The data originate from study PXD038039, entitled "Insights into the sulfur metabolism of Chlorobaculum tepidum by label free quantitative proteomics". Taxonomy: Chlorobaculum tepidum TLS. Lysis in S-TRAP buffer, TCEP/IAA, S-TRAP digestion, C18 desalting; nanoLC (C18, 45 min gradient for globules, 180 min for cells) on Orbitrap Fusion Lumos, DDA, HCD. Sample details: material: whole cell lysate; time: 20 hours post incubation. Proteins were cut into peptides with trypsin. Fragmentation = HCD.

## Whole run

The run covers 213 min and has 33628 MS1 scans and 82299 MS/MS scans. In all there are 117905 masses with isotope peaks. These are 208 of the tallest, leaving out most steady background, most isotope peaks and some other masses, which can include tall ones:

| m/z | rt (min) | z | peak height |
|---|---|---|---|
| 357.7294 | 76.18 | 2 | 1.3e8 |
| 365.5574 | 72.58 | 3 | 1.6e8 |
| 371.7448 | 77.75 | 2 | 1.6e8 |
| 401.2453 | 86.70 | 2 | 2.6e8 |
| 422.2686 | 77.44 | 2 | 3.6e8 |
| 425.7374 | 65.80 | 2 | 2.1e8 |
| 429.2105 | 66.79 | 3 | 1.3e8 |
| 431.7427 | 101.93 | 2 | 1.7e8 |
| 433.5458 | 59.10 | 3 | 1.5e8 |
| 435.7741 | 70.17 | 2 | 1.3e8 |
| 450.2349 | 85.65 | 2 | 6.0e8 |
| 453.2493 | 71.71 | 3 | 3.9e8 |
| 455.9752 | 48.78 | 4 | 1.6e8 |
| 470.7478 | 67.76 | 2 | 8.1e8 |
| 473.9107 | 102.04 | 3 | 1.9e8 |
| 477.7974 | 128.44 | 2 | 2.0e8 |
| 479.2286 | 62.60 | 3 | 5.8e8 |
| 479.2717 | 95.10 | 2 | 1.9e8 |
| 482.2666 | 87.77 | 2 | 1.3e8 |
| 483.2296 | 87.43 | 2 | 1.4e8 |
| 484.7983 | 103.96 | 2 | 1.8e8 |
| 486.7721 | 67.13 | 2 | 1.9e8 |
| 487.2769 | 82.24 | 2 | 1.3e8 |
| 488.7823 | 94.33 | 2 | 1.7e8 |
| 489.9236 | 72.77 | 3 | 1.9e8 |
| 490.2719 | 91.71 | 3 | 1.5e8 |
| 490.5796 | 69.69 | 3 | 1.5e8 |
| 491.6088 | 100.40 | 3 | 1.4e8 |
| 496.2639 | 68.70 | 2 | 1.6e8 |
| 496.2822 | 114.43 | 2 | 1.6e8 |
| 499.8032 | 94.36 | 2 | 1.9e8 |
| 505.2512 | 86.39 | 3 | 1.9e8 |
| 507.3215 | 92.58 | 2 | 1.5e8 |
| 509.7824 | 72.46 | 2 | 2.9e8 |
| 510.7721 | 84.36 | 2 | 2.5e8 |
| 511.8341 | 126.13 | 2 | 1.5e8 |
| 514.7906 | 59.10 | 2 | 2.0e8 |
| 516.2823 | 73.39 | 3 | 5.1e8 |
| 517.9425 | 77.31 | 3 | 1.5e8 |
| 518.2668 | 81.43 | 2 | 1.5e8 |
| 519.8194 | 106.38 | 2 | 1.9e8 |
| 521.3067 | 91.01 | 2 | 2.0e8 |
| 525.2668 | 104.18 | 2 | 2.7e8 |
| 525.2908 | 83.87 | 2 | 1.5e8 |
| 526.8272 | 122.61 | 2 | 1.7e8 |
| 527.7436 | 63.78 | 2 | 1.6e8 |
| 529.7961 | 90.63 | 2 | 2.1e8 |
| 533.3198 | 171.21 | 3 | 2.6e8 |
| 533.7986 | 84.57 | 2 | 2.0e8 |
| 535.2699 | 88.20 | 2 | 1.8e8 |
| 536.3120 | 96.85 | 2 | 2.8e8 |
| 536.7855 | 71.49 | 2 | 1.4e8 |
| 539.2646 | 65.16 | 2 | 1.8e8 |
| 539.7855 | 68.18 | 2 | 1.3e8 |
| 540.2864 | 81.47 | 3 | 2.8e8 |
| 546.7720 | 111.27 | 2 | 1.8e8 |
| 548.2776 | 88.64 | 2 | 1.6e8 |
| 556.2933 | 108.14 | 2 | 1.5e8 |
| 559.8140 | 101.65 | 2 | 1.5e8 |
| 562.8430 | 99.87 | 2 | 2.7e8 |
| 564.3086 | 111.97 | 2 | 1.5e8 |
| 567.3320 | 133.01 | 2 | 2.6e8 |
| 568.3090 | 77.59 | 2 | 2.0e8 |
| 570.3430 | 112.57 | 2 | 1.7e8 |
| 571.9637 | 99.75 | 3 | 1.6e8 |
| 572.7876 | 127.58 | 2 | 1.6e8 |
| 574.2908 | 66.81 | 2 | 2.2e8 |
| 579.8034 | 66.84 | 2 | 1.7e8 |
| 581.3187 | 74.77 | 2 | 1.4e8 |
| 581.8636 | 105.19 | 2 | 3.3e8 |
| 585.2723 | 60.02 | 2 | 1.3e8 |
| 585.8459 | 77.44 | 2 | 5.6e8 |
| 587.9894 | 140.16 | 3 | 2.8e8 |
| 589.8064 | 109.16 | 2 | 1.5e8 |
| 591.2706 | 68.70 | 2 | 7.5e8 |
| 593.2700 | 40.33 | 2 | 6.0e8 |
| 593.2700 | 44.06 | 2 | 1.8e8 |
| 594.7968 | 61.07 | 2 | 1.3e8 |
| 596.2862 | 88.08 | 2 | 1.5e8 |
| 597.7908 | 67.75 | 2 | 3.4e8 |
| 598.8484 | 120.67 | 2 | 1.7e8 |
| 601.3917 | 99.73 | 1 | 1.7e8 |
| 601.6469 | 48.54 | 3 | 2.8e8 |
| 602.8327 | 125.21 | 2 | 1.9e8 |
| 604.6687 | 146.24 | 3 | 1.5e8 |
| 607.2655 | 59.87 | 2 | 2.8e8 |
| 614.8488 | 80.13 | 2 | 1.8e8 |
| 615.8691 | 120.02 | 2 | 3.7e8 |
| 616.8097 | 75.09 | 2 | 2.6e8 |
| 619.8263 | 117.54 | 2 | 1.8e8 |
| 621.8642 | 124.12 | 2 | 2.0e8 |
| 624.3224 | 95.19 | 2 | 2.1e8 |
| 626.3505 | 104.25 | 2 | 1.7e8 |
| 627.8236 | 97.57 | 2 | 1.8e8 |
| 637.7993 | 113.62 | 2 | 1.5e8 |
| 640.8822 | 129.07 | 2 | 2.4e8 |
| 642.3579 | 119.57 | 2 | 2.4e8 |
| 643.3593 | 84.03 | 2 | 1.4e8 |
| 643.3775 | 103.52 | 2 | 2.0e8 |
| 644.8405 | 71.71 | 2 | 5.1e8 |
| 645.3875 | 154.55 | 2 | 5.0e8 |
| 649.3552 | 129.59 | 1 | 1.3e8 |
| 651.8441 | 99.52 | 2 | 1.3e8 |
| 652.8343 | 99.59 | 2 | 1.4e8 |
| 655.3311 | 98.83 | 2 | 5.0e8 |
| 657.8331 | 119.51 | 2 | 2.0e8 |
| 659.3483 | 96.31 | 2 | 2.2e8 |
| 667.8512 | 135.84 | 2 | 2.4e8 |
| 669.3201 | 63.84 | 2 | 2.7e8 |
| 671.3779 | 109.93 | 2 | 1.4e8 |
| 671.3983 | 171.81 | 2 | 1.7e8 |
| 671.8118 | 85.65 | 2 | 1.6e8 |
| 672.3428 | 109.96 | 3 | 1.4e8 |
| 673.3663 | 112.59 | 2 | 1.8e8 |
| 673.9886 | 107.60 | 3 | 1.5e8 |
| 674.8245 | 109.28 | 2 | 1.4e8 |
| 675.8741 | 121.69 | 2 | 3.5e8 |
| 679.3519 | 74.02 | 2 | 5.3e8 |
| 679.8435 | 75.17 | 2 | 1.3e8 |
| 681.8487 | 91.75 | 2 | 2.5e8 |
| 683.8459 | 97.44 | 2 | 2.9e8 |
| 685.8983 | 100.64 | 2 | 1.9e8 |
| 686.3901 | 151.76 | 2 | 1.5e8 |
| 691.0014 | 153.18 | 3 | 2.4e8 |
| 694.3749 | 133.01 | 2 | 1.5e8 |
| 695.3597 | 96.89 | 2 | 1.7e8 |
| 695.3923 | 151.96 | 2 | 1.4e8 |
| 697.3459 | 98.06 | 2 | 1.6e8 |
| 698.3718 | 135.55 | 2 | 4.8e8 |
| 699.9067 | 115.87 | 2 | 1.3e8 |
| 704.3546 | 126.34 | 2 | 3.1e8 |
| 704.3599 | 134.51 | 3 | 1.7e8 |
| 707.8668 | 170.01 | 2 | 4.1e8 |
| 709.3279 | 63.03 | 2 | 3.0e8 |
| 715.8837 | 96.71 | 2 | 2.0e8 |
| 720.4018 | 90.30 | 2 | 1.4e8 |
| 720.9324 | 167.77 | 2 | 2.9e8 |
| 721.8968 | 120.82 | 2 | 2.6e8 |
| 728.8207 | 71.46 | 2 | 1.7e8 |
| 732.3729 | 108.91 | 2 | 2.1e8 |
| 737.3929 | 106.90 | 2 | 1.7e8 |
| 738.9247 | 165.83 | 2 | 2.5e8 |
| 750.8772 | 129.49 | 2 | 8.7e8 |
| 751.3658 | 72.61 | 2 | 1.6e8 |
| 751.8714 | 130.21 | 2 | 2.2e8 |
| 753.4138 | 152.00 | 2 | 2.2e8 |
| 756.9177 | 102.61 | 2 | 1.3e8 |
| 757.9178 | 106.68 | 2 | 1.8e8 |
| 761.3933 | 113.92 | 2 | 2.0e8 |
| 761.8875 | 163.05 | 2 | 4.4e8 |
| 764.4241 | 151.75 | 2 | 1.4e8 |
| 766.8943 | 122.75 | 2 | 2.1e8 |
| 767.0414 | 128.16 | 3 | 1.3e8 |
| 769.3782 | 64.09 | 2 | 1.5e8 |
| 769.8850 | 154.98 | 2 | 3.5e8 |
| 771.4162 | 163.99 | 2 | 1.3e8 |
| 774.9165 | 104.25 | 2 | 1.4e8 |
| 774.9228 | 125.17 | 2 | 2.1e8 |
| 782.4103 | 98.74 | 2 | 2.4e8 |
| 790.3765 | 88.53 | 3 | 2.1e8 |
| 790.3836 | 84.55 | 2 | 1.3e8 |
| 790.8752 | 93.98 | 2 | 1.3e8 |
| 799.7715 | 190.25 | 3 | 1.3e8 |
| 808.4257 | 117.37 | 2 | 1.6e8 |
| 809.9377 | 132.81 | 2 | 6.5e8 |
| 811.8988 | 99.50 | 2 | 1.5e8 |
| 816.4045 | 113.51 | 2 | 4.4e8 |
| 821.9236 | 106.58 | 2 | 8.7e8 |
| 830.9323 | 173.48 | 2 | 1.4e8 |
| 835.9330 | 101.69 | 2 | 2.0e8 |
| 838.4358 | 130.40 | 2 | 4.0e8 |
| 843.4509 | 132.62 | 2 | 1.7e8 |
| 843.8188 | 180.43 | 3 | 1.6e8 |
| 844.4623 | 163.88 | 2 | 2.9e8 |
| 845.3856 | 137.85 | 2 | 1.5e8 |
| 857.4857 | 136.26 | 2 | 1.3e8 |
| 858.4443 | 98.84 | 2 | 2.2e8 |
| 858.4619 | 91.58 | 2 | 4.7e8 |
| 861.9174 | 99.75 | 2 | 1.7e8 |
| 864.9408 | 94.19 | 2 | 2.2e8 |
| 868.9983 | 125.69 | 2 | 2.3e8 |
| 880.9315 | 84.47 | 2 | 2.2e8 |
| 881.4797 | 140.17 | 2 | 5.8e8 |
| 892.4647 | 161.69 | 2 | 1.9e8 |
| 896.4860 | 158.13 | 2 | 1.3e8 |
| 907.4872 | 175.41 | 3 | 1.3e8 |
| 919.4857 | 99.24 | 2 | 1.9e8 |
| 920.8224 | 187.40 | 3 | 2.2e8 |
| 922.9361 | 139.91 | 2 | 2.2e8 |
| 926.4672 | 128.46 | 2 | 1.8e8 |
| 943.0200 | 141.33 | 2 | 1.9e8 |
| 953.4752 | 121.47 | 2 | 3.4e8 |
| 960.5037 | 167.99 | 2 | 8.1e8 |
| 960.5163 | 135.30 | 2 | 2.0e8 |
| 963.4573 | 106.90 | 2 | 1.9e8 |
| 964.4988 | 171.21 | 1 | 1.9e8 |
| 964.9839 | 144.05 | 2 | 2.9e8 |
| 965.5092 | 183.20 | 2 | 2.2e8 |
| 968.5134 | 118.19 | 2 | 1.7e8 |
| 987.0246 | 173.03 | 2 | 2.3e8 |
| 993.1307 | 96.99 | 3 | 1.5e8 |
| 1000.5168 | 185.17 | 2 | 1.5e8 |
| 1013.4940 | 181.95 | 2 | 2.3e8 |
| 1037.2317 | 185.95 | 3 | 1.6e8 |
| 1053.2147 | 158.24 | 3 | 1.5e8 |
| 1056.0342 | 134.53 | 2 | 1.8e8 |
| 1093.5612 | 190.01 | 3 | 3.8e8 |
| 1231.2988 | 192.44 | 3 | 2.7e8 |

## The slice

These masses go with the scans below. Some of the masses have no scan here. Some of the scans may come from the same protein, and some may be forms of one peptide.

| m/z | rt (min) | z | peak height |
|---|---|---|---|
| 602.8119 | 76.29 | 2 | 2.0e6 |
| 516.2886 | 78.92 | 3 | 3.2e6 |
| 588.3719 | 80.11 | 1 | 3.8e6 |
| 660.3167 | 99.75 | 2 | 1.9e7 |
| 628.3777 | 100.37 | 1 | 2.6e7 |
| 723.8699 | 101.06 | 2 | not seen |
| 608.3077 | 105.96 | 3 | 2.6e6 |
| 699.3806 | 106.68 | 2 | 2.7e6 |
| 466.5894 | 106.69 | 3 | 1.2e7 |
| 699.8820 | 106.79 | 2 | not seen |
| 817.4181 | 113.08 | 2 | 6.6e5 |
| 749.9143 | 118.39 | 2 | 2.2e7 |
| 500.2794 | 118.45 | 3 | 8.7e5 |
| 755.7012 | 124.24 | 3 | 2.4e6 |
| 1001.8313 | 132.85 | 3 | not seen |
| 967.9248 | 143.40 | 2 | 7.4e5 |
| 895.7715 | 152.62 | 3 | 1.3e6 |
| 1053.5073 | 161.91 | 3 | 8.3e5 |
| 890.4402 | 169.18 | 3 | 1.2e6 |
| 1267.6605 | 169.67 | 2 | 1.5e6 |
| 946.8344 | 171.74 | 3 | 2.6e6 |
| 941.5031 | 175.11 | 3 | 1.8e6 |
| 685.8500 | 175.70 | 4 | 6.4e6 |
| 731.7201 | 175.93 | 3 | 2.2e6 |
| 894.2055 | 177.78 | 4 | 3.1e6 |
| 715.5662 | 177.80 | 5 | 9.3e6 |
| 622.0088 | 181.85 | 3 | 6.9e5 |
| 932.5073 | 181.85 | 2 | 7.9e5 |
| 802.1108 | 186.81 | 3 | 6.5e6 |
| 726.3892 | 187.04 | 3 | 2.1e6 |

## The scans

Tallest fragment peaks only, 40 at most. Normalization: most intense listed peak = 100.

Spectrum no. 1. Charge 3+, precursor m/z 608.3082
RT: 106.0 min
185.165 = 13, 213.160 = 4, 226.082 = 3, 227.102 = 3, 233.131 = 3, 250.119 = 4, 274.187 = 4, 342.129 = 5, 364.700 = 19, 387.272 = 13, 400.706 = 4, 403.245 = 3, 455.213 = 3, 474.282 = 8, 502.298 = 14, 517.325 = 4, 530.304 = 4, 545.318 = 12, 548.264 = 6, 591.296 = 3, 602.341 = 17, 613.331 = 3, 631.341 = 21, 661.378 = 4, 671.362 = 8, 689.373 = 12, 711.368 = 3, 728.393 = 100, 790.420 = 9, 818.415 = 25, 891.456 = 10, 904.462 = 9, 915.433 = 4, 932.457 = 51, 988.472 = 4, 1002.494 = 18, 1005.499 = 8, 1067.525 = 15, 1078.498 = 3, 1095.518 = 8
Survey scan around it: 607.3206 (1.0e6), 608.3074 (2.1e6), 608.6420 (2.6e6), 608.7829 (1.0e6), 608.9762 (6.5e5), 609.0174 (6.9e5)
Assigned peaks:
274.19 → y2+
387.27 → y3+
502.30 → y4+
631.34 → y5+
728.39 → y6+
364.70 → y6++
891.46 → y7+
1005.50 → y8+
403.25 → b3+
474.28 → b4+
545.32 → b5+
602.34 → b6+
689.37 → b7+
818.42 → b8+
932.46 → b9+
1095.52 → b10+
548.26 → b10++
613.33 → y5-H2O+
711.37 → y6-NH3+
988.47 → y8-NH3+
671.36 → b7-H2O+
400.71 → b8-H2O++
915.43 → b9-NH3+
1078.50 → b10-NH3+
517.33 → a5+
661.38 → a7+
790.42 → a8+
904.46 → a9+
1067.53 → a10+
185.17 → IV-CO internal
213.16 → IV internal
227.10 → PE internal
342.13 → PED internal
455.21 → PEDI internal
Proposed sequence: RVFAAGSENYPEDIVR [0.99]

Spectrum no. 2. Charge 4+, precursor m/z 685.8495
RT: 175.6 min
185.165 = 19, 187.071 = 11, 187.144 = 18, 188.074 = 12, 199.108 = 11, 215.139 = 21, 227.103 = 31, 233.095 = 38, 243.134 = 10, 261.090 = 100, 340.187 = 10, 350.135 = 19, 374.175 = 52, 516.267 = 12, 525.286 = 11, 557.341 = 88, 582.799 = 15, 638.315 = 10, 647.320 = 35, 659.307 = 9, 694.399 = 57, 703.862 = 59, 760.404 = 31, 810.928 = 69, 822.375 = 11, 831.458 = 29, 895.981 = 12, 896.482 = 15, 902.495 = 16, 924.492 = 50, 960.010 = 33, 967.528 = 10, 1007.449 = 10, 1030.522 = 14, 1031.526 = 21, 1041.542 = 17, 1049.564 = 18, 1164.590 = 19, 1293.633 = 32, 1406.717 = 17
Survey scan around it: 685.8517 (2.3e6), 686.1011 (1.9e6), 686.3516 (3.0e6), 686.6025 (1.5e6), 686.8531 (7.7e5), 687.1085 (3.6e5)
Assigned peaks:
557.34 → y5+
694.40 → y6+
831.46 → y7+
902.50 → y8+
1049.56 → y9+
525.29 → y9++
1164.59 → y10+
582.80 → y10++
1293.63 → y11+
647.32 → y11++
1406.72 → y12+
703.86 → y12++
760.40 → y13++
810.93 → y14++
895.98 → y16++
924.49 → y17++
960.01 → y18++
1041.54 → y19++
261.09 → b2+
374.18 → b3+
659.31 → b6+
822.38 → b7+
1007.45 → b10+
638.32 → y11-H2O++
233.10 → a2+
187.07 → GE internal
187.14 → IT-CO internal
199.11 → PT internal
215.14 → IT internal
243.13 → EL internal
350.14 → GEY internal
896.48 → y16++ 13C
Proposed sequence: MELVGEYAGGITLIEDFAHHPTAIR [0.99]

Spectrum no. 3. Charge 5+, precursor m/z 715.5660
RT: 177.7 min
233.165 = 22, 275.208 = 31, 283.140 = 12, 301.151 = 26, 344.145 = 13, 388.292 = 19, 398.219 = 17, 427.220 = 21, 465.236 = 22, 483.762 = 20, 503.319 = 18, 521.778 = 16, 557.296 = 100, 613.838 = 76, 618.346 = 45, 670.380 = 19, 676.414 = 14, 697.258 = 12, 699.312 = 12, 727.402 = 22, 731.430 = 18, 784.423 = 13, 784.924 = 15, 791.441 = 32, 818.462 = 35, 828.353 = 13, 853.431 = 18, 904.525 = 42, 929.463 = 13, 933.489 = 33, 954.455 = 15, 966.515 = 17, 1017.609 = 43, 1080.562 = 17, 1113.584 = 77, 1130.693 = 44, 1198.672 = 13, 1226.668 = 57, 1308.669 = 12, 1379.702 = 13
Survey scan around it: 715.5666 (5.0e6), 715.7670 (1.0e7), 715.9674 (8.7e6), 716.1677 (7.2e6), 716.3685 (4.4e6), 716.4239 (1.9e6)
Assigned peaks:
275.21 → y2+
388.29 → y3+
503.32 → y4+
618.35 → y5+
731.43 → y6+
818.46 → y7+
933.49 → y8+
1080.56 → y9+
1308.67 → y11+
1379.70 → y12+
954.46 → y16++
398.22 → b3+
929.46 → b7+
465.24 → b7++
521.78 → b8++
1113.58 → b9+
557.30 → b9++
1226.67 → b10+
613.84 → b10++
670.38 → b11++
727.40 → b12++
784.42 → b13++
233.17 → a2+
1198.67 → a10+
344.15 → LDD internal
784.92 → b13++ 13C
Proposed sequence: FLHYRPDIAIINNVEFDHADIFDSLDDIKK [0.99]

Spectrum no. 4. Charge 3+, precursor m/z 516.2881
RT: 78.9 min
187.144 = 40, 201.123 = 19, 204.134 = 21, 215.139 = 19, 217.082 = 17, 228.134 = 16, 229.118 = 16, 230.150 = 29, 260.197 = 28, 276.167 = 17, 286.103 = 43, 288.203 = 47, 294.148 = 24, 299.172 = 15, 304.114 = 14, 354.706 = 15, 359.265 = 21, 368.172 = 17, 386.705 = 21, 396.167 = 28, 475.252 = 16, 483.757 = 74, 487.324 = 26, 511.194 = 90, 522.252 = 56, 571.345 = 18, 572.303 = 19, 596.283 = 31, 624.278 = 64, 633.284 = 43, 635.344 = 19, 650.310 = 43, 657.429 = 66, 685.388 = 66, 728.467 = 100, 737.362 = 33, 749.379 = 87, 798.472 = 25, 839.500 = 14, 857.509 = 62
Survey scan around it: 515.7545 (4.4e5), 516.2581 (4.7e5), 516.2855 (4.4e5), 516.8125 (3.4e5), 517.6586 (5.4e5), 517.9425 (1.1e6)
Assigned peaks:
522.25 → y5+
650.31 → y6+
749.38 → y7+
572.30 → b5+
685.39 → b6+
798.47 → b7+
633.28 → y6-NH3+
Proposed sequence: SKVEQLIVQSNSSK [0.90]
Probably co-isolated: SSEAGLQVLK [z=2] - y2+ 260.20, b3+ 304.11, y3+ 359.27, y4+ 487.32, y6+ 657.43, y7+ 728.47, y8+ 857.51

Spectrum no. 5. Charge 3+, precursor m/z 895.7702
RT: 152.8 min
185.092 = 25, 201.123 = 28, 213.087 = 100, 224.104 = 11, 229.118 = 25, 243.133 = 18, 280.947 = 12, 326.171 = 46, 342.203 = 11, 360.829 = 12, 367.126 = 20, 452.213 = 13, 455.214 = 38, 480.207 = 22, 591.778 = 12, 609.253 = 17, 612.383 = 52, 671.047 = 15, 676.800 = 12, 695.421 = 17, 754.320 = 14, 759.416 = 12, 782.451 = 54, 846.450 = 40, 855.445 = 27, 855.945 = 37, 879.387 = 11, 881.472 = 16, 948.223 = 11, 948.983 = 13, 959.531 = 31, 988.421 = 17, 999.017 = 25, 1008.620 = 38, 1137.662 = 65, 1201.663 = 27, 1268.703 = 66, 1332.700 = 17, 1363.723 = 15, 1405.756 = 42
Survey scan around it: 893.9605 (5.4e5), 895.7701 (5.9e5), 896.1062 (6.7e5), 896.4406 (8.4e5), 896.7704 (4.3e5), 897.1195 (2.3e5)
Assigned peaks:
612.38 → y5+
759.42 → y6+
846.45 → y7+
959.53 → y8+
1201.66 → y10+
1332.70 → y11+
948.98 → y16++
695.42 → y6-CH4SO+
782.45 → y7-CH4SO+
1008.62 → y9-CH4SO+
1137.66 → y10-CH4SO+
1268.70 → y11-CH4SO+
1405.76 → y12-CH4SO+
367.13 → b4-NH3+
480.21 → b5-NH3+
609.25 → b6-NH3+
326.17 → PDL internal
455.21 → PDLE internal
Proposed sequence: GNPDLEYALDQHMELISM[Oxidation]PQLVR [0.90]

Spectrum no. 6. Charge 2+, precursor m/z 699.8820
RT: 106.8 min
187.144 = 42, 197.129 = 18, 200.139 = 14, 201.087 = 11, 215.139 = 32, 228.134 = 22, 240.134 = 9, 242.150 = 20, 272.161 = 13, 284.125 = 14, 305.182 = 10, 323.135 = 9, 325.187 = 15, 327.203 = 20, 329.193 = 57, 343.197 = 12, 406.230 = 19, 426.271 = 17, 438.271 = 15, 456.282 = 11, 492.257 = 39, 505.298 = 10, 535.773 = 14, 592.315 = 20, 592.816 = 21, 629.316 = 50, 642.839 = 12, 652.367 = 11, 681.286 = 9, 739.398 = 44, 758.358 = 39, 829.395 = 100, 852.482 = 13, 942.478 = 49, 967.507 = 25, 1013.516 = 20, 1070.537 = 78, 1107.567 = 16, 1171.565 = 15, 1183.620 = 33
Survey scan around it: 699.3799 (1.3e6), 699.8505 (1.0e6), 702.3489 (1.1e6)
Assigned peaks:
329.19 → y3+
492.26 → y4+
629.32 → y5+
758.36 → y6+
829.40 → y7+
942.48 → y8+
1013.52 → y9+
1070.54 → y10+
535.77 → y10++
1183.62 → y11+
592.32 → y11++
642.84 → y12++
215.14 → b2+
456.28 → b5+
197.13 → b2-H2O+
438.27 → b5-H2O+
187.14 → a2+
201.09 → AE internal
242.15 → LGA internal
272.16 → TLG internal
343.20 → TLGA internal
592.82 → y11++ 13C
Proposed sequence: LTLGAIAEHYPGR with an M+1 precursor [0.99]

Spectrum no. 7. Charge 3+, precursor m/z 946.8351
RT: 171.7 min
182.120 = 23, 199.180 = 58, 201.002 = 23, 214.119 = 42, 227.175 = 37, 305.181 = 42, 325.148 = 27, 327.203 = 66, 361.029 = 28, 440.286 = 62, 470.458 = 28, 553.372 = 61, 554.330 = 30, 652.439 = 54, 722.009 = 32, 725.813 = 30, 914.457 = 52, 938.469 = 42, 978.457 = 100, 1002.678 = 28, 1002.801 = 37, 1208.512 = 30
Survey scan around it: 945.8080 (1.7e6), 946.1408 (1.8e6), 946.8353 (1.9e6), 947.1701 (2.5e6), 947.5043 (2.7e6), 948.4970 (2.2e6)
Assigned peaks:
305.18 → y3+
978.46 → y9+
1208.51 → y11+
227.18 → b2+
440.29 → b4+
553.37 → b5+
652.44 → b6+
914.46 → y9-CH4SO+
199.18 → a2+
214.12 → VN internal
327.20 → LVN internal
Proposed sequence: LLVNLVPSNGLLIVNADDPNSM[Oxidation]EVSAK [0.90]

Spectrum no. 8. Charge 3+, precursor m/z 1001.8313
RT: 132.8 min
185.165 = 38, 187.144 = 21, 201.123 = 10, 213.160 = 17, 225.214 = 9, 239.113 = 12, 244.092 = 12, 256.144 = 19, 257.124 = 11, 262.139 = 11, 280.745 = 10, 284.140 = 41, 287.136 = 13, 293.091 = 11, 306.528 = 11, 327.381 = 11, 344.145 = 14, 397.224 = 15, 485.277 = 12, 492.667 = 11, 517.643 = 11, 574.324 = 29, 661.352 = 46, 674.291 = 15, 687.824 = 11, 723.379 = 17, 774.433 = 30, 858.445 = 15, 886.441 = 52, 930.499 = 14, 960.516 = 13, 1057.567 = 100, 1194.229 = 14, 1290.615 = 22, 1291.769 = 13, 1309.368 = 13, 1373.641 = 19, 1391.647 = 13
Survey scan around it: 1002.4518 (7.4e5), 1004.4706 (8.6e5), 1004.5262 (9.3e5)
Assigned peaks:
262.14 → y2+
574.32 → y5+
661.35 → y6+
774.43 → y7+
960.52 → y8+
1057.57 → y9+
213.16 → b2+
485.28 → b5+
723.38 → b7+
886.44 → b8+
1290.62 → b12+
1391.65 → b13+
1373.64 → b13-H2O+
687.82 → b13-NH3++
185.17 → a2+
858.45 → a8+
201.12 → IS internal
239.11 → TH internal
244.09 → DQ internal
256.14 → PW-CO internal
257.12 → QQ internal
284.14 → PW internal
287.14 → SAQ internal
397.22 → PWI internal
Proposed sequence: LVANSTHYPSGYTIADQQPWISAQLDK [0.90]

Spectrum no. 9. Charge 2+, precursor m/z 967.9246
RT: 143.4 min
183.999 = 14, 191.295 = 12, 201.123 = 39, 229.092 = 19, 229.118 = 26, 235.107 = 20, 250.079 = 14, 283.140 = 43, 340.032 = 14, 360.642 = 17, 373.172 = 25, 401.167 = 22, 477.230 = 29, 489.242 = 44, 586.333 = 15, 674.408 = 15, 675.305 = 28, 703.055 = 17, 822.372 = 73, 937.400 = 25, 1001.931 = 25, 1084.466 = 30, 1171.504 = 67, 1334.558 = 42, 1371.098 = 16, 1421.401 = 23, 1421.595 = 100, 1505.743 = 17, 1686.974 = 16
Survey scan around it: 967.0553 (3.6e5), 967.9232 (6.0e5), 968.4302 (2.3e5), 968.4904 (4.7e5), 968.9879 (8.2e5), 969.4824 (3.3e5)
Assigned peaks:
489.24 → y4+
675.31 → y6+
822.37 → y7+
937.40 → y8+
1084.47 → y9+
1171.50 → y10+
1334.56 → y11+
1421.60 → y12+
229.12 → b2+
401.17 → b4+
201.12 → a2+
373.17 → a4+
235.11 → SF internal
Proposed sequence: DLDGLSYSFDFGEGQER [0.99]

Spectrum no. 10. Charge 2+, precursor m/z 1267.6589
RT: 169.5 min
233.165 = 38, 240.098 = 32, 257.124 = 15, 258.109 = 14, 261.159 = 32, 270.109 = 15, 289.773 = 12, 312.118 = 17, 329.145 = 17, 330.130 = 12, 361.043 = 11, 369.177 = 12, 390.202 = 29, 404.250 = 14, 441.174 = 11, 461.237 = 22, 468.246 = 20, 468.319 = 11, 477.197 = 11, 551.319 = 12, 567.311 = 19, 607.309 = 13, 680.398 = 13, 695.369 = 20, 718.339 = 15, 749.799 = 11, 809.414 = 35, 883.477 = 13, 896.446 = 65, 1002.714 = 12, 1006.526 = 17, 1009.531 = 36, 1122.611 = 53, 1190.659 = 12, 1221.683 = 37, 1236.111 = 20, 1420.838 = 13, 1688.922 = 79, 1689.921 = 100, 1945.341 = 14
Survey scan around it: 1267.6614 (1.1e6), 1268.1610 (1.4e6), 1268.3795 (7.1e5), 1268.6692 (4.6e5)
Assigned peaks:
404.25 → y4+
551.32 → y5+
695.37 → y7+
809.41 → y8+
896.45 → y9+
1009.53 → y10+
1122.61 → y11+
1221.68 → y12+
1688.92 → y17+
261.16 → b2+
390.20 → b3+
461.24 → b4+
718.34 → b6+
233.17 → a2+
240.10 → EQ-H2O internal
257.12 → QQ internal
258.11 → EQ internal
270.11 → PGD internal
312.12 → EAE-H2O internal
329.15 → AEQ internal
330.13 → EAE internal
369.18 → PGDV internal
468.25 → PGDVV internal
567.31 → PGDVVV internal
1689.92 → y17+ 13C
Proposed sequence: FIEAEQQPGDVVVLLSNGSFSGLK [0.99]

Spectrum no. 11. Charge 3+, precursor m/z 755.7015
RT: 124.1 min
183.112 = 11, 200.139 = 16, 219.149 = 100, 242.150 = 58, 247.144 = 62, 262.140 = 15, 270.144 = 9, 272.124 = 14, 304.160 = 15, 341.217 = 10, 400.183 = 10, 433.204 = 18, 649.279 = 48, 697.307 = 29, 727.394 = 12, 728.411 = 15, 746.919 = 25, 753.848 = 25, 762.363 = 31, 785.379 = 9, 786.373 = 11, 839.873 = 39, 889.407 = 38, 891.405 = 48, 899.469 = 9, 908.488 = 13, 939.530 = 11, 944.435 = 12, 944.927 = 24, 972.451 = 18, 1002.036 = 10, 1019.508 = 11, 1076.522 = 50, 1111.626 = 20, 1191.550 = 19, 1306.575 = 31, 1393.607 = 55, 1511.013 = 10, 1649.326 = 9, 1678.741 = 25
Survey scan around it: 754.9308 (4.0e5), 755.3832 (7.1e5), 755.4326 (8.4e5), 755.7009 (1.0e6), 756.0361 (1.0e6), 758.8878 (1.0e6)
Assigned peaks:
304.16 → y2+
433.20 → y3+
649.28 → y5+
762.36 → y6+
891.41 → y7+
1019.51 → y8+
1076.52 → y9+
1191.55 → y10+
1306.58 → y11+
1393.61 → y12+
697.31 → y12++
753.85 → y13++
1678.74 → y15+
839.87 → y15++
889.41 → y16++
247.14 → b2+
944.44 → y17-H2O++
944.93 → y17-NH3++
219.15 → a2+
242.15 → IQ internal
272.12 → VGD internal
341.22 → VIQ internal
400.18 → QVGD internal
Proposed sequence: FVIQVGDLSDDGKEISEEER [0.99]

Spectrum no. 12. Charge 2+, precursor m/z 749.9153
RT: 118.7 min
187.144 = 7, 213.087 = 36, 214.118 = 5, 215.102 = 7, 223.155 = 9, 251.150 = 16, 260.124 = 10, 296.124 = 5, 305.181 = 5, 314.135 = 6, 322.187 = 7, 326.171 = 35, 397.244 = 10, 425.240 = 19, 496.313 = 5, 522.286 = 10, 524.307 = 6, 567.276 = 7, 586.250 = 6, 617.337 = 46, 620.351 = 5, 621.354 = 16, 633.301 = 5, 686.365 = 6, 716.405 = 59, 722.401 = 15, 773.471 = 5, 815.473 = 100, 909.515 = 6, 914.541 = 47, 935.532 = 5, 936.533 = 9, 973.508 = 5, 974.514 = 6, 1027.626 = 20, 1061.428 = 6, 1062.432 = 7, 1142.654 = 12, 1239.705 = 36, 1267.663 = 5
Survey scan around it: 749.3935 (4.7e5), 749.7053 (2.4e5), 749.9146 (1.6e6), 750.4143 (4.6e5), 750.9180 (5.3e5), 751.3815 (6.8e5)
Assigned peaks:
617.34 → y6+
716.41 → y7+
815.47 → y8+
914.54 → y9+
1027.63 → y10+
1142.65 → y11+
1239.71 → y12+
620.35 → y12++
260.12 → b3+
567.28 → b6-H2O+
213.09 → PD internal
296.12 → TPD-H2O internal
314.14 → TPD internal
326.17 → PDL internal
425.24 → PDLV internal
524.31 → PDLVV internal
Proposed sequence: SATPDLVVVGNAISR [0.99]

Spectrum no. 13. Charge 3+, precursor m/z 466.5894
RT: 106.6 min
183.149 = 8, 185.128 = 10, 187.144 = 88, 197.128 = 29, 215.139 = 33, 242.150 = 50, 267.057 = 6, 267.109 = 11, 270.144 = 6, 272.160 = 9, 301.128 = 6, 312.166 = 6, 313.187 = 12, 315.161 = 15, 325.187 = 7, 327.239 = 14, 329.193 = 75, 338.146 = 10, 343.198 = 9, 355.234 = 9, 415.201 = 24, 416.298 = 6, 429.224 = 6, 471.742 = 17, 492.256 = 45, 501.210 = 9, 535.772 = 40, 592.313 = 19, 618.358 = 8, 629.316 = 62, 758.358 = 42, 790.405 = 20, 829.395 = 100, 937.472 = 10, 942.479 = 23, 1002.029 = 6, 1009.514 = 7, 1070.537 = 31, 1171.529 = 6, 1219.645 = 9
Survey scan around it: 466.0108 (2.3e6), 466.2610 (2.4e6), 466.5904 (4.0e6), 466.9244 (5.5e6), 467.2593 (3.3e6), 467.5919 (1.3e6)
Assigned peaks:
329.19 → y3+
492.26 → y4+
629.32 → y5+
315.16 → y5++
758.36 → y6+
829.40 → y7+
415.20 → y7++
942.48 → y8+
471.74 → y8++
1070.54 → y10+
535.77 → y10++
592.31 → y11++
215.14 → b2+
312.17 → y3-NH3+
197.13 → b2-H2O+
187.14 → a2+
185.13 → AI internal
242.15 → LGA internal
267.11 → EH internal
272.16 → TLG internal
301.13 → HY internal
313.19 → GAIA internal
338.15 → AEH internal
343.20 → TLGA internal
355.23 → LGAI internal
501.21 → AEHY internal
Proposed sequence: LTLGAIAEHYPGR [0.99]
Probably co-isolated: ISGSGLKPIAFGDSDKLR [z=4] - y3+ 416.30, y5+ 618.36, y7+ 790.41, y8+ 937.47

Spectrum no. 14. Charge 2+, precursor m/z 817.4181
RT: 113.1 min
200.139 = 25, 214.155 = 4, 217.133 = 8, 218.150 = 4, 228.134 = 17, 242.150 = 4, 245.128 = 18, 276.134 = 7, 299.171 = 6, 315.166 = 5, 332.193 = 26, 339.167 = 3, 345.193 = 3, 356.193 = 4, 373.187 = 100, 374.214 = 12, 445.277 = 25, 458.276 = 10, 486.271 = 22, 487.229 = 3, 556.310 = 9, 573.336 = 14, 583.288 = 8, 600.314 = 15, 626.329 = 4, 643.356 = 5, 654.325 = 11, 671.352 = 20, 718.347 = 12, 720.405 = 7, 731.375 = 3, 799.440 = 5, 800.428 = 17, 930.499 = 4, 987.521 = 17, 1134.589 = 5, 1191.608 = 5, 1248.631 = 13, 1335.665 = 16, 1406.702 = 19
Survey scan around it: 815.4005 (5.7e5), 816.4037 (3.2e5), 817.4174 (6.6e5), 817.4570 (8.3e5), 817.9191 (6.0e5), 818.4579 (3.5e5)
Assigned peaks:
374.21 → y4+
718.35 → y7+
930.50 → y9+
987.52 → y10+
1134.59 → y11+
1191.61 → y12+
1248.63 → y13+
1335.67 → y14+
1406.70 → y15+
228.13 → b2+
299.17 → b3+
200.14 → a2+
Proposed sequence: NIASGGFGLVTQDAAGR [0.99]

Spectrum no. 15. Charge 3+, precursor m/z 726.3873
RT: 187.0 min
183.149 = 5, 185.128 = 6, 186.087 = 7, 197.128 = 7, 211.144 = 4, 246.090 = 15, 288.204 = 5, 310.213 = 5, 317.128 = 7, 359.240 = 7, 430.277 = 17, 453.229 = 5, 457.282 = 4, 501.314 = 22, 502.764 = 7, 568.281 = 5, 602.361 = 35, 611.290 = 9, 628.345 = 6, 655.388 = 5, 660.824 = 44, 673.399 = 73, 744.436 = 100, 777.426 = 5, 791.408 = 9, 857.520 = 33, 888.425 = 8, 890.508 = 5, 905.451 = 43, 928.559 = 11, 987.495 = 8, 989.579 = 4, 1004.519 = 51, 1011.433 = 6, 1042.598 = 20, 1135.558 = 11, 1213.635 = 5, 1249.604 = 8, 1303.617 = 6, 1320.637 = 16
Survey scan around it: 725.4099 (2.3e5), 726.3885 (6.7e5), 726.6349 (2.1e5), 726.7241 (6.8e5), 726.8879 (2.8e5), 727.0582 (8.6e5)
Assigned peaks:
288.20 → y2+
359.24 → y3+
430.28 → y4+
501.31 → y5+
602.36 → y6+
673.40 → y7+
744.44 → y8+
857.52 → y9+
928.56 → y10+
1042.60 → y11+
197.13 → b2+
310.21 → b3+
457.28 → b4+
628.35 → b6+
791.41 → b7+
905.45 → b8+
1004.52 → b9+
1135.56 → b10+
1249.60 → b11+
1320.64 → b12+
655.39 → y7-H2O+
888.43 → b8-NH3+
987.50 → b9-NH3+
1303.62 → b12-NH3+
183.15 → PL-CO internal
185.13 → AL internal
186.09 → NA internal
211.14 → PL internal
246.09 → MN internal
317.13 → MNA internal
Proposed sequence: VPLFGNYNVMNALAATAAAIR [0.90]; else PVLFGNYNVMNALAATAAAIR [0.05]
Probably co-isolated: AGLLHDIGLVLPETEMPHALAGMEFLK [z=4] - b8+ 777.43, b9+ 890.51, b10+ 989.58, y11+ 1213.64

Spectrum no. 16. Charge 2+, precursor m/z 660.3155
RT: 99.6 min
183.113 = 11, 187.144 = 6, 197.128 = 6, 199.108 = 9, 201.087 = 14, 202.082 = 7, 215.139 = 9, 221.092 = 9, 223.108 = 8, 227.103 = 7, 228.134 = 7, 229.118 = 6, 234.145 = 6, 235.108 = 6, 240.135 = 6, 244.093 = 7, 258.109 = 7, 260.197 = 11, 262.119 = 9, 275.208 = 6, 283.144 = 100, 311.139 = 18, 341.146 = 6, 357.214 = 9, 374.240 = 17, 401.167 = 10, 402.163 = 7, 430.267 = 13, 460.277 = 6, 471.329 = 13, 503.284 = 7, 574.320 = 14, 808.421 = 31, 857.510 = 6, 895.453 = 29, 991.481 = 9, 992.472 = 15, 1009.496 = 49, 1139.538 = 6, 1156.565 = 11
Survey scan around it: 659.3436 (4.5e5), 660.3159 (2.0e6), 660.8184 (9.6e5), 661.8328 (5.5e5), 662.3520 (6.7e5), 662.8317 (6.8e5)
Assigned peaks:
260.20 → y2+
374.24 → y3+
503.28 → y4+
574.32 → y5+
808.42 → y7+
895.45 → y8+
1009.50 → y9+
1156.57 → y10+
311.14 → b2+
357.21 → y3-NH3+
991.48 → y9-H2O+
992.47 → y9-NH3+
1139.54 → y10-NH3+
283.14 → a2+
201.09 → AE internal
202.08 → NS internal
228.13 → NL internal
235.11 → SF internal
244.09 → EN internal
262.12 → FN internal
402.16 → SAEN internal
Proposed sequence: YFNSFSAENLK [0.99]

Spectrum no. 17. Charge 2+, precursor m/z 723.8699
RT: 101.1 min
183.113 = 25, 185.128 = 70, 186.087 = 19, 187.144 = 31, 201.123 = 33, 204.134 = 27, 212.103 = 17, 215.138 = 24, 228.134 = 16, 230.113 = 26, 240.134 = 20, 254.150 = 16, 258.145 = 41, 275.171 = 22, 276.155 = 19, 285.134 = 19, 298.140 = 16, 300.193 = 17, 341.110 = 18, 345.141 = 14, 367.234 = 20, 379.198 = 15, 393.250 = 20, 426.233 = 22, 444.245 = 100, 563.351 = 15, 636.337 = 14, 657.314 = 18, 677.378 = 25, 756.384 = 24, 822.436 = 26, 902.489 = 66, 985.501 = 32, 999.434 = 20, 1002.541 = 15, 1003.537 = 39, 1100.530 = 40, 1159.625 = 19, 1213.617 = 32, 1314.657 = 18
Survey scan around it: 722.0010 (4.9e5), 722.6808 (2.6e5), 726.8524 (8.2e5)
Assigned peaks:
393.25 → y3+
677.38 → y5+
902.49 → y7+
1003.54 → y8+
1159.63 → y10+
345.14 → b4+
Proposed sequence: ADTGVTPQFHFVK [0.99]

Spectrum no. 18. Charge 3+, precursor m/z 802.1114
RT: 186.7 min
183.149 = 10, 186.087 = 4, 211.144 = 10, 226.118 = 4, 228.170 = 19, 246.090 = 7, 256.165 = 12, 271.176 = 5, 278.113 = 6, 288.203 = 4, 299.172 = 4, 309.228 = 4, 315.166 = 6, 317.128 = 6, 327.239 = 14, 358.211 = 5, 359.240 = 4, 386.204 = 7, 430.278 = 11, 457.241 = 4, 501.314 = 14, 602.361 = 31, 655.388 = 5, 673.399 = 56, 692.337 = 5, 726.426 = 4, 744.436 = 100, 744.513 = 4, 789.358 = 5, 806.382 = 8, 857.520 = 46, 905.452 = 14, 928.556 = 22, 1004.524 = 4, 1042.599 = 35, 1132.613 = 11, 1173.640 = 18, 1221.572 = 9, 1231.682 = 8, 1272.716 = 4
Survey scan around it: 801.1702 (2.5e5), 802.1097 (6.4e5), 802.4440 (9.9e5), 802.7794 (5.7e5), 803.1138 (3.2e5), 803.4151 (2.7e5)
Relative to scan 15, this peptide measures about 227.17 Da heavier. Shared peaks include that scan's y4+, y5+, y6+, y7+, y8+, y9+, y10+ and y11+. Shifted by that mass: scan 15's b8+ to 1132.61 (b10+ here), b9+ to 1231.68 (b11+ here).
Assigned peaks:
288.20 → y2+
359.24 → y3+
430.28 → y4+
501.31 → y5+
602.36 → y6+
673.40 → y7+
744.44 → y8+
857.52 → y9+
928.56 → y10+
1042.60 → y11+
1173.64 → y12+
1272.72 → y13+
228.17 → b2+
327.24 → b3+
1132.61 → b10+
1231.68 → b11+
271.18 → y2-NH3+
655.39 → y7-H2O+
726.43 → y8-H2O+
211.14 → b2-NH3+
309.23 → b3-H2O+
186.09 → NA internal
246.09 → MN internal
256.17 → ALA internal
278.11 → NY internal
299.17 → NAL internal
315.17 → AATA internal
317.13 → MNA internal
358.21 → PLF internal
692.34 → PLFGNY internal
Proposed sequence: VKVPLFGNYNVMNALAATAAAIR [0.99]

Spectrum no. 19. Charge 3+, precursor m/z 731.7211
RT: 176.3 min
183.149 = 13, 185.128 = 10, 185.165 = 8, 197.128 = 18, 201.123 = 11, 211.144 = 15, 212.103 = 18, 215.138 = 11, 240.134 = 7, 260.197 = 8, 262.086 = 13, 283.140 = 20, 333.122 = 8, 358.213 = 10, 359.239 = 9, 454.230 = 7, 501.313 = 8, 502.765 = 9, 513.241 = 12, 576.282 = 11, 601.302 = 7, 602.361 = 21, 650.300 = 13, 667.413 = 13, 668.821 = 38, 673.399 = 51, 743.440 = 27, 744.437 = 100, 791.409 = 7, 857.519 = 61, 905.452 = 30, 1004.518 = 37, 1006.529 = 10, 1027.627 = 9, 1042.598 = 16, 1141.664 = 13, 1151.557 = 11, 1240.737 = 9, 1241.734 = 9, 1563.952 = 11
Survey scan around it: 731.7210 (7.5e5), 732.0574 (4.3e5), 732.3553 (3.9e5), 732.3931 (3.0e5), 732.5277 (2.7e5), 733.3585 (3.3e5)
Relative to scan 15, this peptide measures about 16.00 Da heavier. The peaks in common include that scan's b9+, y3+, y5+, y6+, y7+, y8+, y9+ and y11+. Shifted by that mass: scan 15's b10+ to 1151.56.
Assigned peaks:
359.24 → y3+
501.31 → y5+
602.36 → y6+
673.40 → y7+
744.44 → y8+
857.52 → y9+
1042.60 → y11+
197.13 → b2+
791.41 → b7+
905.45 → b8+
1004.52 → b9+
1151.56 → b10+
183.15 → PL-CO internal
185.13 → AL internal
211.14 → PL internal
262.09 → M[Oxidation]N internal
333.12 → M[Oxidation]NA internal
358.21 → PLF internal
Proposed sequence: VPLFGNYNVM[Oxidation]NALAATAAAIR [0.99]
Probably co-isolated: VASTPNAIGFVGLGFVDKSVKPLIVNGVKPSIATVR [z=5] - y7+ 743.44, y10+ 1027.63, y11+ 1141.66, y12+ 1240.74, y15+ 1563.95

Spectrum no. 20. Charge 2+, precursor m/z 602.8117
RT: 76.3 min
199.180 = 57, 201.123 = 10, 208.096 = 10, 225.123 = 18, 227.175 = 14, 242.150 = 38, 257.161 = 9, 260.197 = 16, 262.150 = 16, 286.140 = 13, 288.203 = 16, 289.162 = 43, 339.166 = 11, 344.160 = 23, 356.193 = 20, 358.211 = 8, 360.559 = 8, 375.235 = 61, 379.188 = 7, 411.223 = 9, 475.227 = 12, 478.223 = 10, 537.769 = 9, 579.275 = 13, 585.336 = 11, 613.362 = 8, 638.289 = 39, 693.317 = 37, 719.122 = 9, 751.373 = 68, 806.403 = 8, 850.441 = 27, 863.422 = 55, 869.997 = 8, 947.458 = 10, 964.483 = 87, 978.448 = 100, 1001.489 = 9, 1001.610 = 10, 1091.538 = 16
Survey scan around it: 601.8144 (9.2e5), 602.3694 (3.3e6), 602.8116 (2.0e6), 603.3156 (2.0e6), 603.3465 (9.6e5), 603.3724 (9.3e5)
Assigned peaks:
262.15 → y2+
478.22 → y4+
579.28 → y5+
693.32 → y6+
806.40 → y7+
863.42 → y8+
978.45 → y9+
1091.54 → y10+
227.18 → b2+
199.18 → a2+
286.14 → LDG internal
Proposed sequence: ILDGLNTSESR [0.99]
Probably co-isolated: LQNVLYADNR [z=2] - b2+ 242.15, y2+ 289.16, b3+ 356.19, y4+ 475.23, y5+ 638.29, y6+ 751.37, y7+ 850.44, y8+ 964.48

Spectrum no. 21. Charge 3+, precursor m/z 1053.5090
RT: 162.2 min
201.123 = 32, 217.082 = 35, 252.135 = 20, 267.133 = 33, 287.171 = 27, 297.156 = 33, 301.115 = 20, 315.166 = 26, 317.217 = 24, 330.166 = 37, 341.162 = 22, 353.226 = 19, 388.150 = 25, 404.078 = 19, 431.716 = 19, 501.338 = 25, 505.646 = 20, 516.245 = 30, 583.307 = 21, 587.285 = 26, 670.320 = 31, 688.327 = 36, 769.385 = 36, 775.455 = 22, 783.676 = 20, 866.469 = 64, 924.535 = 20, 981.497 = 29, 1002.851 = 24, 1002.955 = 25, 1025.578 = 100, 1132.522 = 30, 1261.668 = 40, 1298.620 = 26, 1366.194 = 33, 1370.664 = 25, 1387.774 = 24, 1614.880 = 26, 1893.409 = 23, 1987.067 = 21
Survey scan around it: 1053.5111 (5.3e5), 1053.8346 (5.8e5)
Assigned peaks:
866.47 → y8+
981.50 → y9+
1298.62 → y12+
330.17 → b3+
1132.52 → b11+
516.25 → b5-H2O+
201.12 → a2+
Proposed sequence: VETFGLNGNAEWTAADIATDTDGTSFTVVR [0.60]

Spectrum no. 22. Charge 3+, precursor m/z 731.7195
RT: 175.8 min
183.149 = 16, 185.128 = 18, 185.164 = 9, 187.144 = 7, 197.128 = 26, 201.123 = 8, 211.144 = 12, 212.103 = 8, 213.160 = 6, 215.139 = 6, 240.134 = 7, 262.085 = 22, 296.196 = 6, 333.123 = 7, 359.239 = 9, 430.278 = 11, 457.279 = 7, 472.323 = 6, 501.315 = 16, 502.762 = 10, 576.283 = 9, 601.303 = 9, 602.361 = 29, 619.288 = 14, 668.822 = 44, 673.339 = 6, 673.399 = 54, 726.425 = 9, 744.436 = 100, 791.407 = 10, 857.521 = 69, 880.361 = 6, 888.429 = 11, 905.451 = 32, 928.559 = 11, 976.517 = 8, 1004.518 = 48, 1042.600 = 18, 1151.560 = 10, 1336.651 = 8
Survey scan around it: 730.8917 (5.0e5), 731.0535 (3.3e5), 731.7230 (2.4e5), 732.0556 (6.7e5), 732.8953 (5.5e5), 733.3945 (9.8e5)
The same precursor as scan 19. Recurring here: that scan's b10+, y3+, y5+, y6+, y7+, y8+, y9+ and y11+.
Assigned peaks:
359.24 → y3+
430.28 → y4+
501.32 → y5+
602.36 → y6+
673.40 → y7+
744.44 → y8+
857.52 → y9+
928.56 → y10+
1042.60 → y11+
197.13 → b2+
457.28 → b4+
791.41 → b7+
905.45 → b8+
1004.52 → b9+
1151.56 → b10+
726.43 → y8-H2O+
888.43 → b8-NH3+
183.15 → PL-CO internal
185.13 → AL internal
211.14 → PL internal
262.09 → M[Oxidation]N internal
333.12 → M[Oxidation]NA internal
Proposed sequence: VPLFGNYNVM[Oxidation]NALAATAAAIR [0.98]

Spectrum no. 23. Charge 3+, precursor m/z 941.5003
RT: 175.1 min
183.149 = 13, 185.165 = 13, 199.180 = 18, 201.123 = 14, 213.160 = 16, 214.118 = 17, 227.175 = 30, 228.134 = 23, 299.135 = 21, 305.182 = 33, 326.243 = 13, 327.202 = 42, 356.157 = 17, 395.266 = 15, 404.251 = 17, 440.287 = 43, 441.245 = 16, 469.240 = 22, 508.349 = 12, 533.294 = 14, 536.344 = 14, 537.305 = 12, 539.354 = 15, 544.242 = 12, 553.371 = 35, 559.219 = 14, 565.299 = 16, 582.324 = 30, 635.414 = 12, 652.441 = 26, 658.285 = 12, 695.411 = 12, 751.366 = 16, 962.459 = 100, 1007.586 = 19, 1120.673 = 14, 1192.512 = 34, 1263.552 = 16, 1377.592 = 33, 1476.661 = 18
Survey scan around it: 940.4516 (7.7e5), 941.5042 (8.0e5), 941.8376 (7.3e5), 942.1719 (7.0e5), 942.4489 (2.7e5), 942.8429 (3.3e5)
Compared with scan 7, the neutral mass is about 16.00 Da lighter. Recurring here: scan 7's b2+, b4+, b5+, b6+ and y3+. Moved by the same mass: scan 7's y9+ to 962.46, y11+ to 1192.51.
Assigned peaks:
305.18 → y3+
404.25 → y4+
533.29 → y5+
751.37 → y7+
962.46 → y9+
1192.51 → y11+
1263.55 → y12+
1377.59 → y13+
1476.66 → y14+
227.18 → b2+
326.24 → b3+
440.29 → b4+
553.37 → b5+
652.44 → b6+
1007.59 → b10+
1120.67 → b11+
201.12 → y2-NH3+
536.34 → b5-NH3+
635.41 → b6-NH3+
199.18 → a2+
185.17 → LV-CO internal
213.16 → LV internal
214.12 → VN internal
228.13 → NL internal
299.14 → PSN internal
327.20 → LVN internal
356.16 → PSNG internal
469.24 → PSNGL internal
559.22 → PNSME internal
582.32 → PSNGLL internal
658.29 → PNSMEV internal
Proposed sequence: LLVNLVPSNGLLIVNADDPNSMEVSAK [0.99]

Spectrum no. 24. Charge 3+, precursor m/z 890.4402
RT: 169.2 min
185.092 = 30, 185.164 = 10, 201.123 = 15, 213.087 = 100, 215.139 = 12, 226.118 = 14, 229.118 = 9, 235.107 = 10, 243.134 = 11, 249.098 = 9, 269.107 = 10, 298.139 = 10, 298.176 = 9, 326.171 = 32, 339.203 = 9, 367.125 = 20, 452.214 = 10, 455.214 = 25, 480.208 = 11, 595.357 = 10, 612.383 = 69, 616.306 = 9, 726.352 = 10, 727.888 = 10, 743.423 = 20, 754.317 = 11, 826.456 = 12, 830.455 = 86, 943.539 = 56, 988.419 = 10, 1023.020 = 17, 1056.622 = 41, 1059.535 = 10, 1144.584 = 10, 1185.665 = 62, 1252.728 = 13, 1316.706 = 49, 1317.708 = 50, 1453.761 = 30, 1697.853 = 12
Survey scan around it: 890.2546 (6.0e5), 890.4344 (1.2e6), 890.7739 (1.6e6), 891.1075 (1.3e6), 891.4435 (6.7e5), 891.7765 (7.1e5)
Relative to scan 5, the neutral mass is about 15.99 Da lighter. Shared peaks include scan 5's y5+. Moved by the same mass: that scan's y6+ to 743.42, y7+ to 830.46, y8+ to 943.54, y10+ to 1185.67, y11+ to 1316.71.
Assigned peaks:
612.38 → y5+
743.42 → y6+
830.46 → y7+
943.54 → y8+
1056.62 → y9+
1185.67 → y10+
1316.71 → y11+
1453.76 → y12+
595.36 → y5-NH3+
367.13 → b4-NH3+
480.21 → b5-NH3+
185.09 → PD-CO internal
201.12 → IS internal
213.09 → PD internal
215.14 → LE-CO internal
226.12 → PQ internal
229.12 → DL internal
235.11 → YA internal
243.13 → LE internal
269.11 → HM internal
326.17 → PDL internal
339.20 → PQL internal
455.21 → PDLE internal
1317.71 → y11+ 13C
Proposed sequence: GNPDLEYALDQHMELISMPQLVR [0.90]

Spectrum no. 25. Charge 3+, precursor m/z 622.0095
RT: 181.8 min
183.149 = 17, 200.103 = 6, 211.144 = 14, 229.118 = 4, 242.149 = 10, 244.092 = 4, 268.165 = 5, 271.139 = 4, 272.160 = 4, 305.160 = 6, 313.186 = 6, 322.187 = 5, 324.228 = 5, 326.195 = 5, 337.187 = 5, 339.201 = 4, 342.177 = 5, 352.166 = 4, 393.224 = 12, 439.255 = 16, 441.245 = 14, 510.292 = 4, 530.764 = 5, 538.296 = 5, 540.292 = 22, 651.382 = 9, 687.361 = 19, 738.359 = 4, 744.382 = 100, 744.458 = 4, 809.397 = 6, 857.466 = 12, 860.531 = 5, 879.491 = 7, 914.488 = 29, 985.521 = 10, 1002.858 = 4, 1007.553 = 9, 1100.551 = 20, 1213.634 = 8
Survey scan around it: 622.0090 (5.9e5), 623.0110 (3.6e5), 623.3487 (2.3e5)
Assigned peaks:
322.19 → y2+
393.22 → y3+
540.29 → y4+
687.36 → y5+
744.38 → y6+
857.47 → y7+
914.49 → y8+
985.52 → y9+
1100.55 → y10+
1213.63 → y11+
242.15 → b3+
313.19 → b4+
441.25 → b5+
538.30 → b6+
651.38 → b7+
879.49 → b9+
1007.55 → b11+
305.16 → y2-NH3+
183.15 → PL-CO internal
200.10 → AQ internal
211.14 → PL internal
229.12 → ID internal
244.09 → DAG internal
271.14 → AAQ internal
324.23 → PLI internal
339.20 → QPL internal
342.18 → AAAQ internal
352.17 → GFF internal
439.26 → PLID internal
510.29 → PLIDA internal
Proposed sequence: VAAAQPLIDAGIGFFAFR [0.99]

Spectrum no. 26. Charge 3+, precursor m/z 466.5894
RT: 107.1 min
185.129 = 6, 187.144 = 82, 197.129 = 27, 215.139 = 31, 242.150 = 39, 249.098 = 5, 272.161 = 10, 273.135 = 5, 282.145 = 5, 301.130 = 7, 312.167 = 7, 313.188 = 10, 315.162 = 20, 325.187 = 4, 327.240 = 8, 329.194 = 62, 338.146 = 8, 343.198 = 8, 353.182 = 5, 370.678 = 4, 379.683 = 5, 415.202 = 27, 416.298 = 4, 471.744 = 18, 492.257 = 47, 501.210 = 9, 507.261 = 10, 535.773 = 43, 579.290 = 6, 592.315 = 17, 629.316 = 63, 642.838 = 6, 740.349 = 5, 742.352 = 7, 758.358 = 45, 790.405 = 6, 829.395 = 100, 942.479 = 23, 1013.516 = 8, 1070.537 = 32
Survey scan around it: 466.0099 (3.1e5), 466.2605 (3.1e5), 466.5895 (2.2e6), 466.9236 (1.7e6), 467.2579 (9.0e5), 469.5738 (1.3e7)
Same precursor as scan 13. Recurring here: scan 13's y6+, y7+, y7++, y8+, y8++, y10+, y10++ and y11++.
Assigned peaks:
329.19 → y3+
492.26 → y4+
629.32 → y5+
315.16 → y5++
758.36 → y6+
379.68 → y6++
829.40 → y7+
415.20 → y7++
942.48 → y8+
471.74 → y8++
1013.52 → y9+
507.26 → y9++
1070.54 → y10+
535.77 → y10++
592.32 → y11++
642.84 → y12++
215.14 → b2+
312.17 → y3-NH3+
740.35 → y6-H2O+
370.68 → y6-H2O++
197.13 → b2-H2O+
187.14 → a2+
185.13 → AI internal
242.15 → LGA internal
272.16 → TLG internal
273.14 → HY-CO internal
301.13 → HY internal
313.19 → GAIA internal
338.15 → AEH internal
343.20 → TLGA internal
501.21 → AEHY internal
Proposed sequence: LTLGAIAEHYPGR [0.99]

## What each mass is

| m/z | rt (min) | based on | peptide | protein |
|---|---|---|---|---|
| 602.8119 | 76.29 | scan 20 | ILDGLNTSESR | Calcineurin-like phosphoesterase domain-containing protein (Q8KEG4) |
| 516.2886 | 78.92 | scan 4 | SKVEQLIVQSNSSK | Calcineurin-like phosphoesterase domain-containing protein (Q8KEG4) |
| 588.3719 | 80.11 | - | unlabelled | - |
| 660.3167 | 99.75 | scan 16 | YFNSFSAENLK | mpl |
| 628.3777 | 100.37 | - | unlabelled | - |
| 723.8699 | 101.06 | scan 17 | ADTGVTPQFHFVK | Calcineurin-like phosphoesterase domain-containing protein (Q8KEG4) |
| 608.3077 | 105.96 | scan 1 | RVFAAGSENYPEDIVR | mpl |
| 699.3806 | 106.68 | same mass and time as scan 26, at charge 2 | LTLGAIAEHYPGR | mpl |
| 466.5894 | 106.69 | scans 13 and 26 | LTLGAIAEHYPGR | mpl |
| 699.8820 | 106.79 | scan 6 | LTLGAIAEHYPGR with an M+1 precursor | mpl |
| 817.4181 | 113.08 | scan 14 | NIASGGFGLVTQDAAGR | Calcineurin-like phosphoesterase domain-containing protein (Q8KEG4) |
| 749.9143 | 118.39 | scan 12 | SATPDLVVVGNAISR | mpl |
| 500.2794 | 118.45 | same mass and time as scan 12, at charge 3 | SATPDLVVVGNAISR | mpl |
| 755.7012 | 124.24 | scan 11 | FVIQVGDLSDDGKEISEEER | Calcineurin-like phosphoesterase domain-containing protein (Q8KEG4) |
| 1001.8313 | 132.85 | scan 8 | LVANSTHYPSGYTIADQQPWISAQLDK | Calcineurin-like phosphoesterase domain-containing protein (Q8KEG4) |
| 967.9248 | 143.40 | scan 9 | DLDGLSYSFDFGEGQER | Calcineurin-like phosphoesterase domain-containing protein (Q8KEG4) |
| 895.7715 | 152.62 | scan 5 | GNPDLEYALDQHMELISM[Oxidation]PQLVR | mpl |
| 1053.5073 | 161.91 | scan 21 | VETFGLNGNAEWTAADIATDTDGTSFTVVR (uncertain) | mpl, if the peptide is right |
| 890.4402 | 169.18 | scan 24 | GNPDLEYALDQHMELISMPQLVR | mpl |
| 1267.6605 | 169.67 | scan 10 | FIEAEQQPGDVVVLLSNGSFSGLK | mpl |
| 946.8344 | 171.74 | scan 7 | LLVNLVPSNGLLIVNADDPNSM[Oxidation]EVSAK | mpl |
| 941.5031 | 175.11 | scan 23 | LLVNLVPSNGLLIVNADDPNSMEVSAK | mpl |
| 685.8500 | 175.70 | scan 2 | MELVGEYAGGITLIEDFAHHPTAIR | mpl |
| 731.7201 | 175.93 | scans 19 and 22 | VPLFGNYNVM[Oxidation]NALAATAAAIR | mpl |
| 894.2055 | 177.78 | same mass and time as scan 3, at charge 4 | FLHYRPDIAIINNVEFDHADIFDSLDDIKK | mpl |
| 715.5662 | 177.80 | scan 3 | FLHYRPDIAIINNVEFDHADIFDSLDDIKK | mpl |
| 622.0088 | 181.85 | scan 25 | VAAAQPLIDAGIGFFAFR | Calcineurin-like phosphoesterase domain-containing protein (Q8KEG4) |
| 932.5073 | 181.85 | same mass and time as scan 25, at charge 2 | VAAAQPLIDAGIGFFAFR | Calcineurin-like phosphoesterase domain-containing protein (Q8KEG4) |
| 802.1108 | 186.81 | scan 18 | VKVPLFGNYNVMNALAATAAAIR | mpl |
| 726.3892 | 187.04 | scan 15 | VPLFGNYNVMNALAATAAAIR | mpl |

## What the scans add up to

- Scans 1, 2, 3, 5, 6, 7, 10, 12, 13, 15, 16, 18, 19, 22, 23, 24 and 26: 11 peptides of UDP-N-acetylmuramate:L-alanyl-gamma-D-glutamyl-meso-diaminopimelate ligase (mpl, Q8KCE3). These scans cover residues 50-98, 178-207, 211-237, 279-301, 323-360 and 424-463 of its 474 residues. Scan 21 may belong here too.
- Scans 4, 8, 9, 11, 14, 17, 20 and 25: 8 peptides of Calcineurin-like phosphoesterase domain-containing protein (CT0725, Q8KEG4). These scans cover residues 75-112, 164-180, 195-221, 293-306, 372-384, 419-429 and 499-515 of its 571 residues.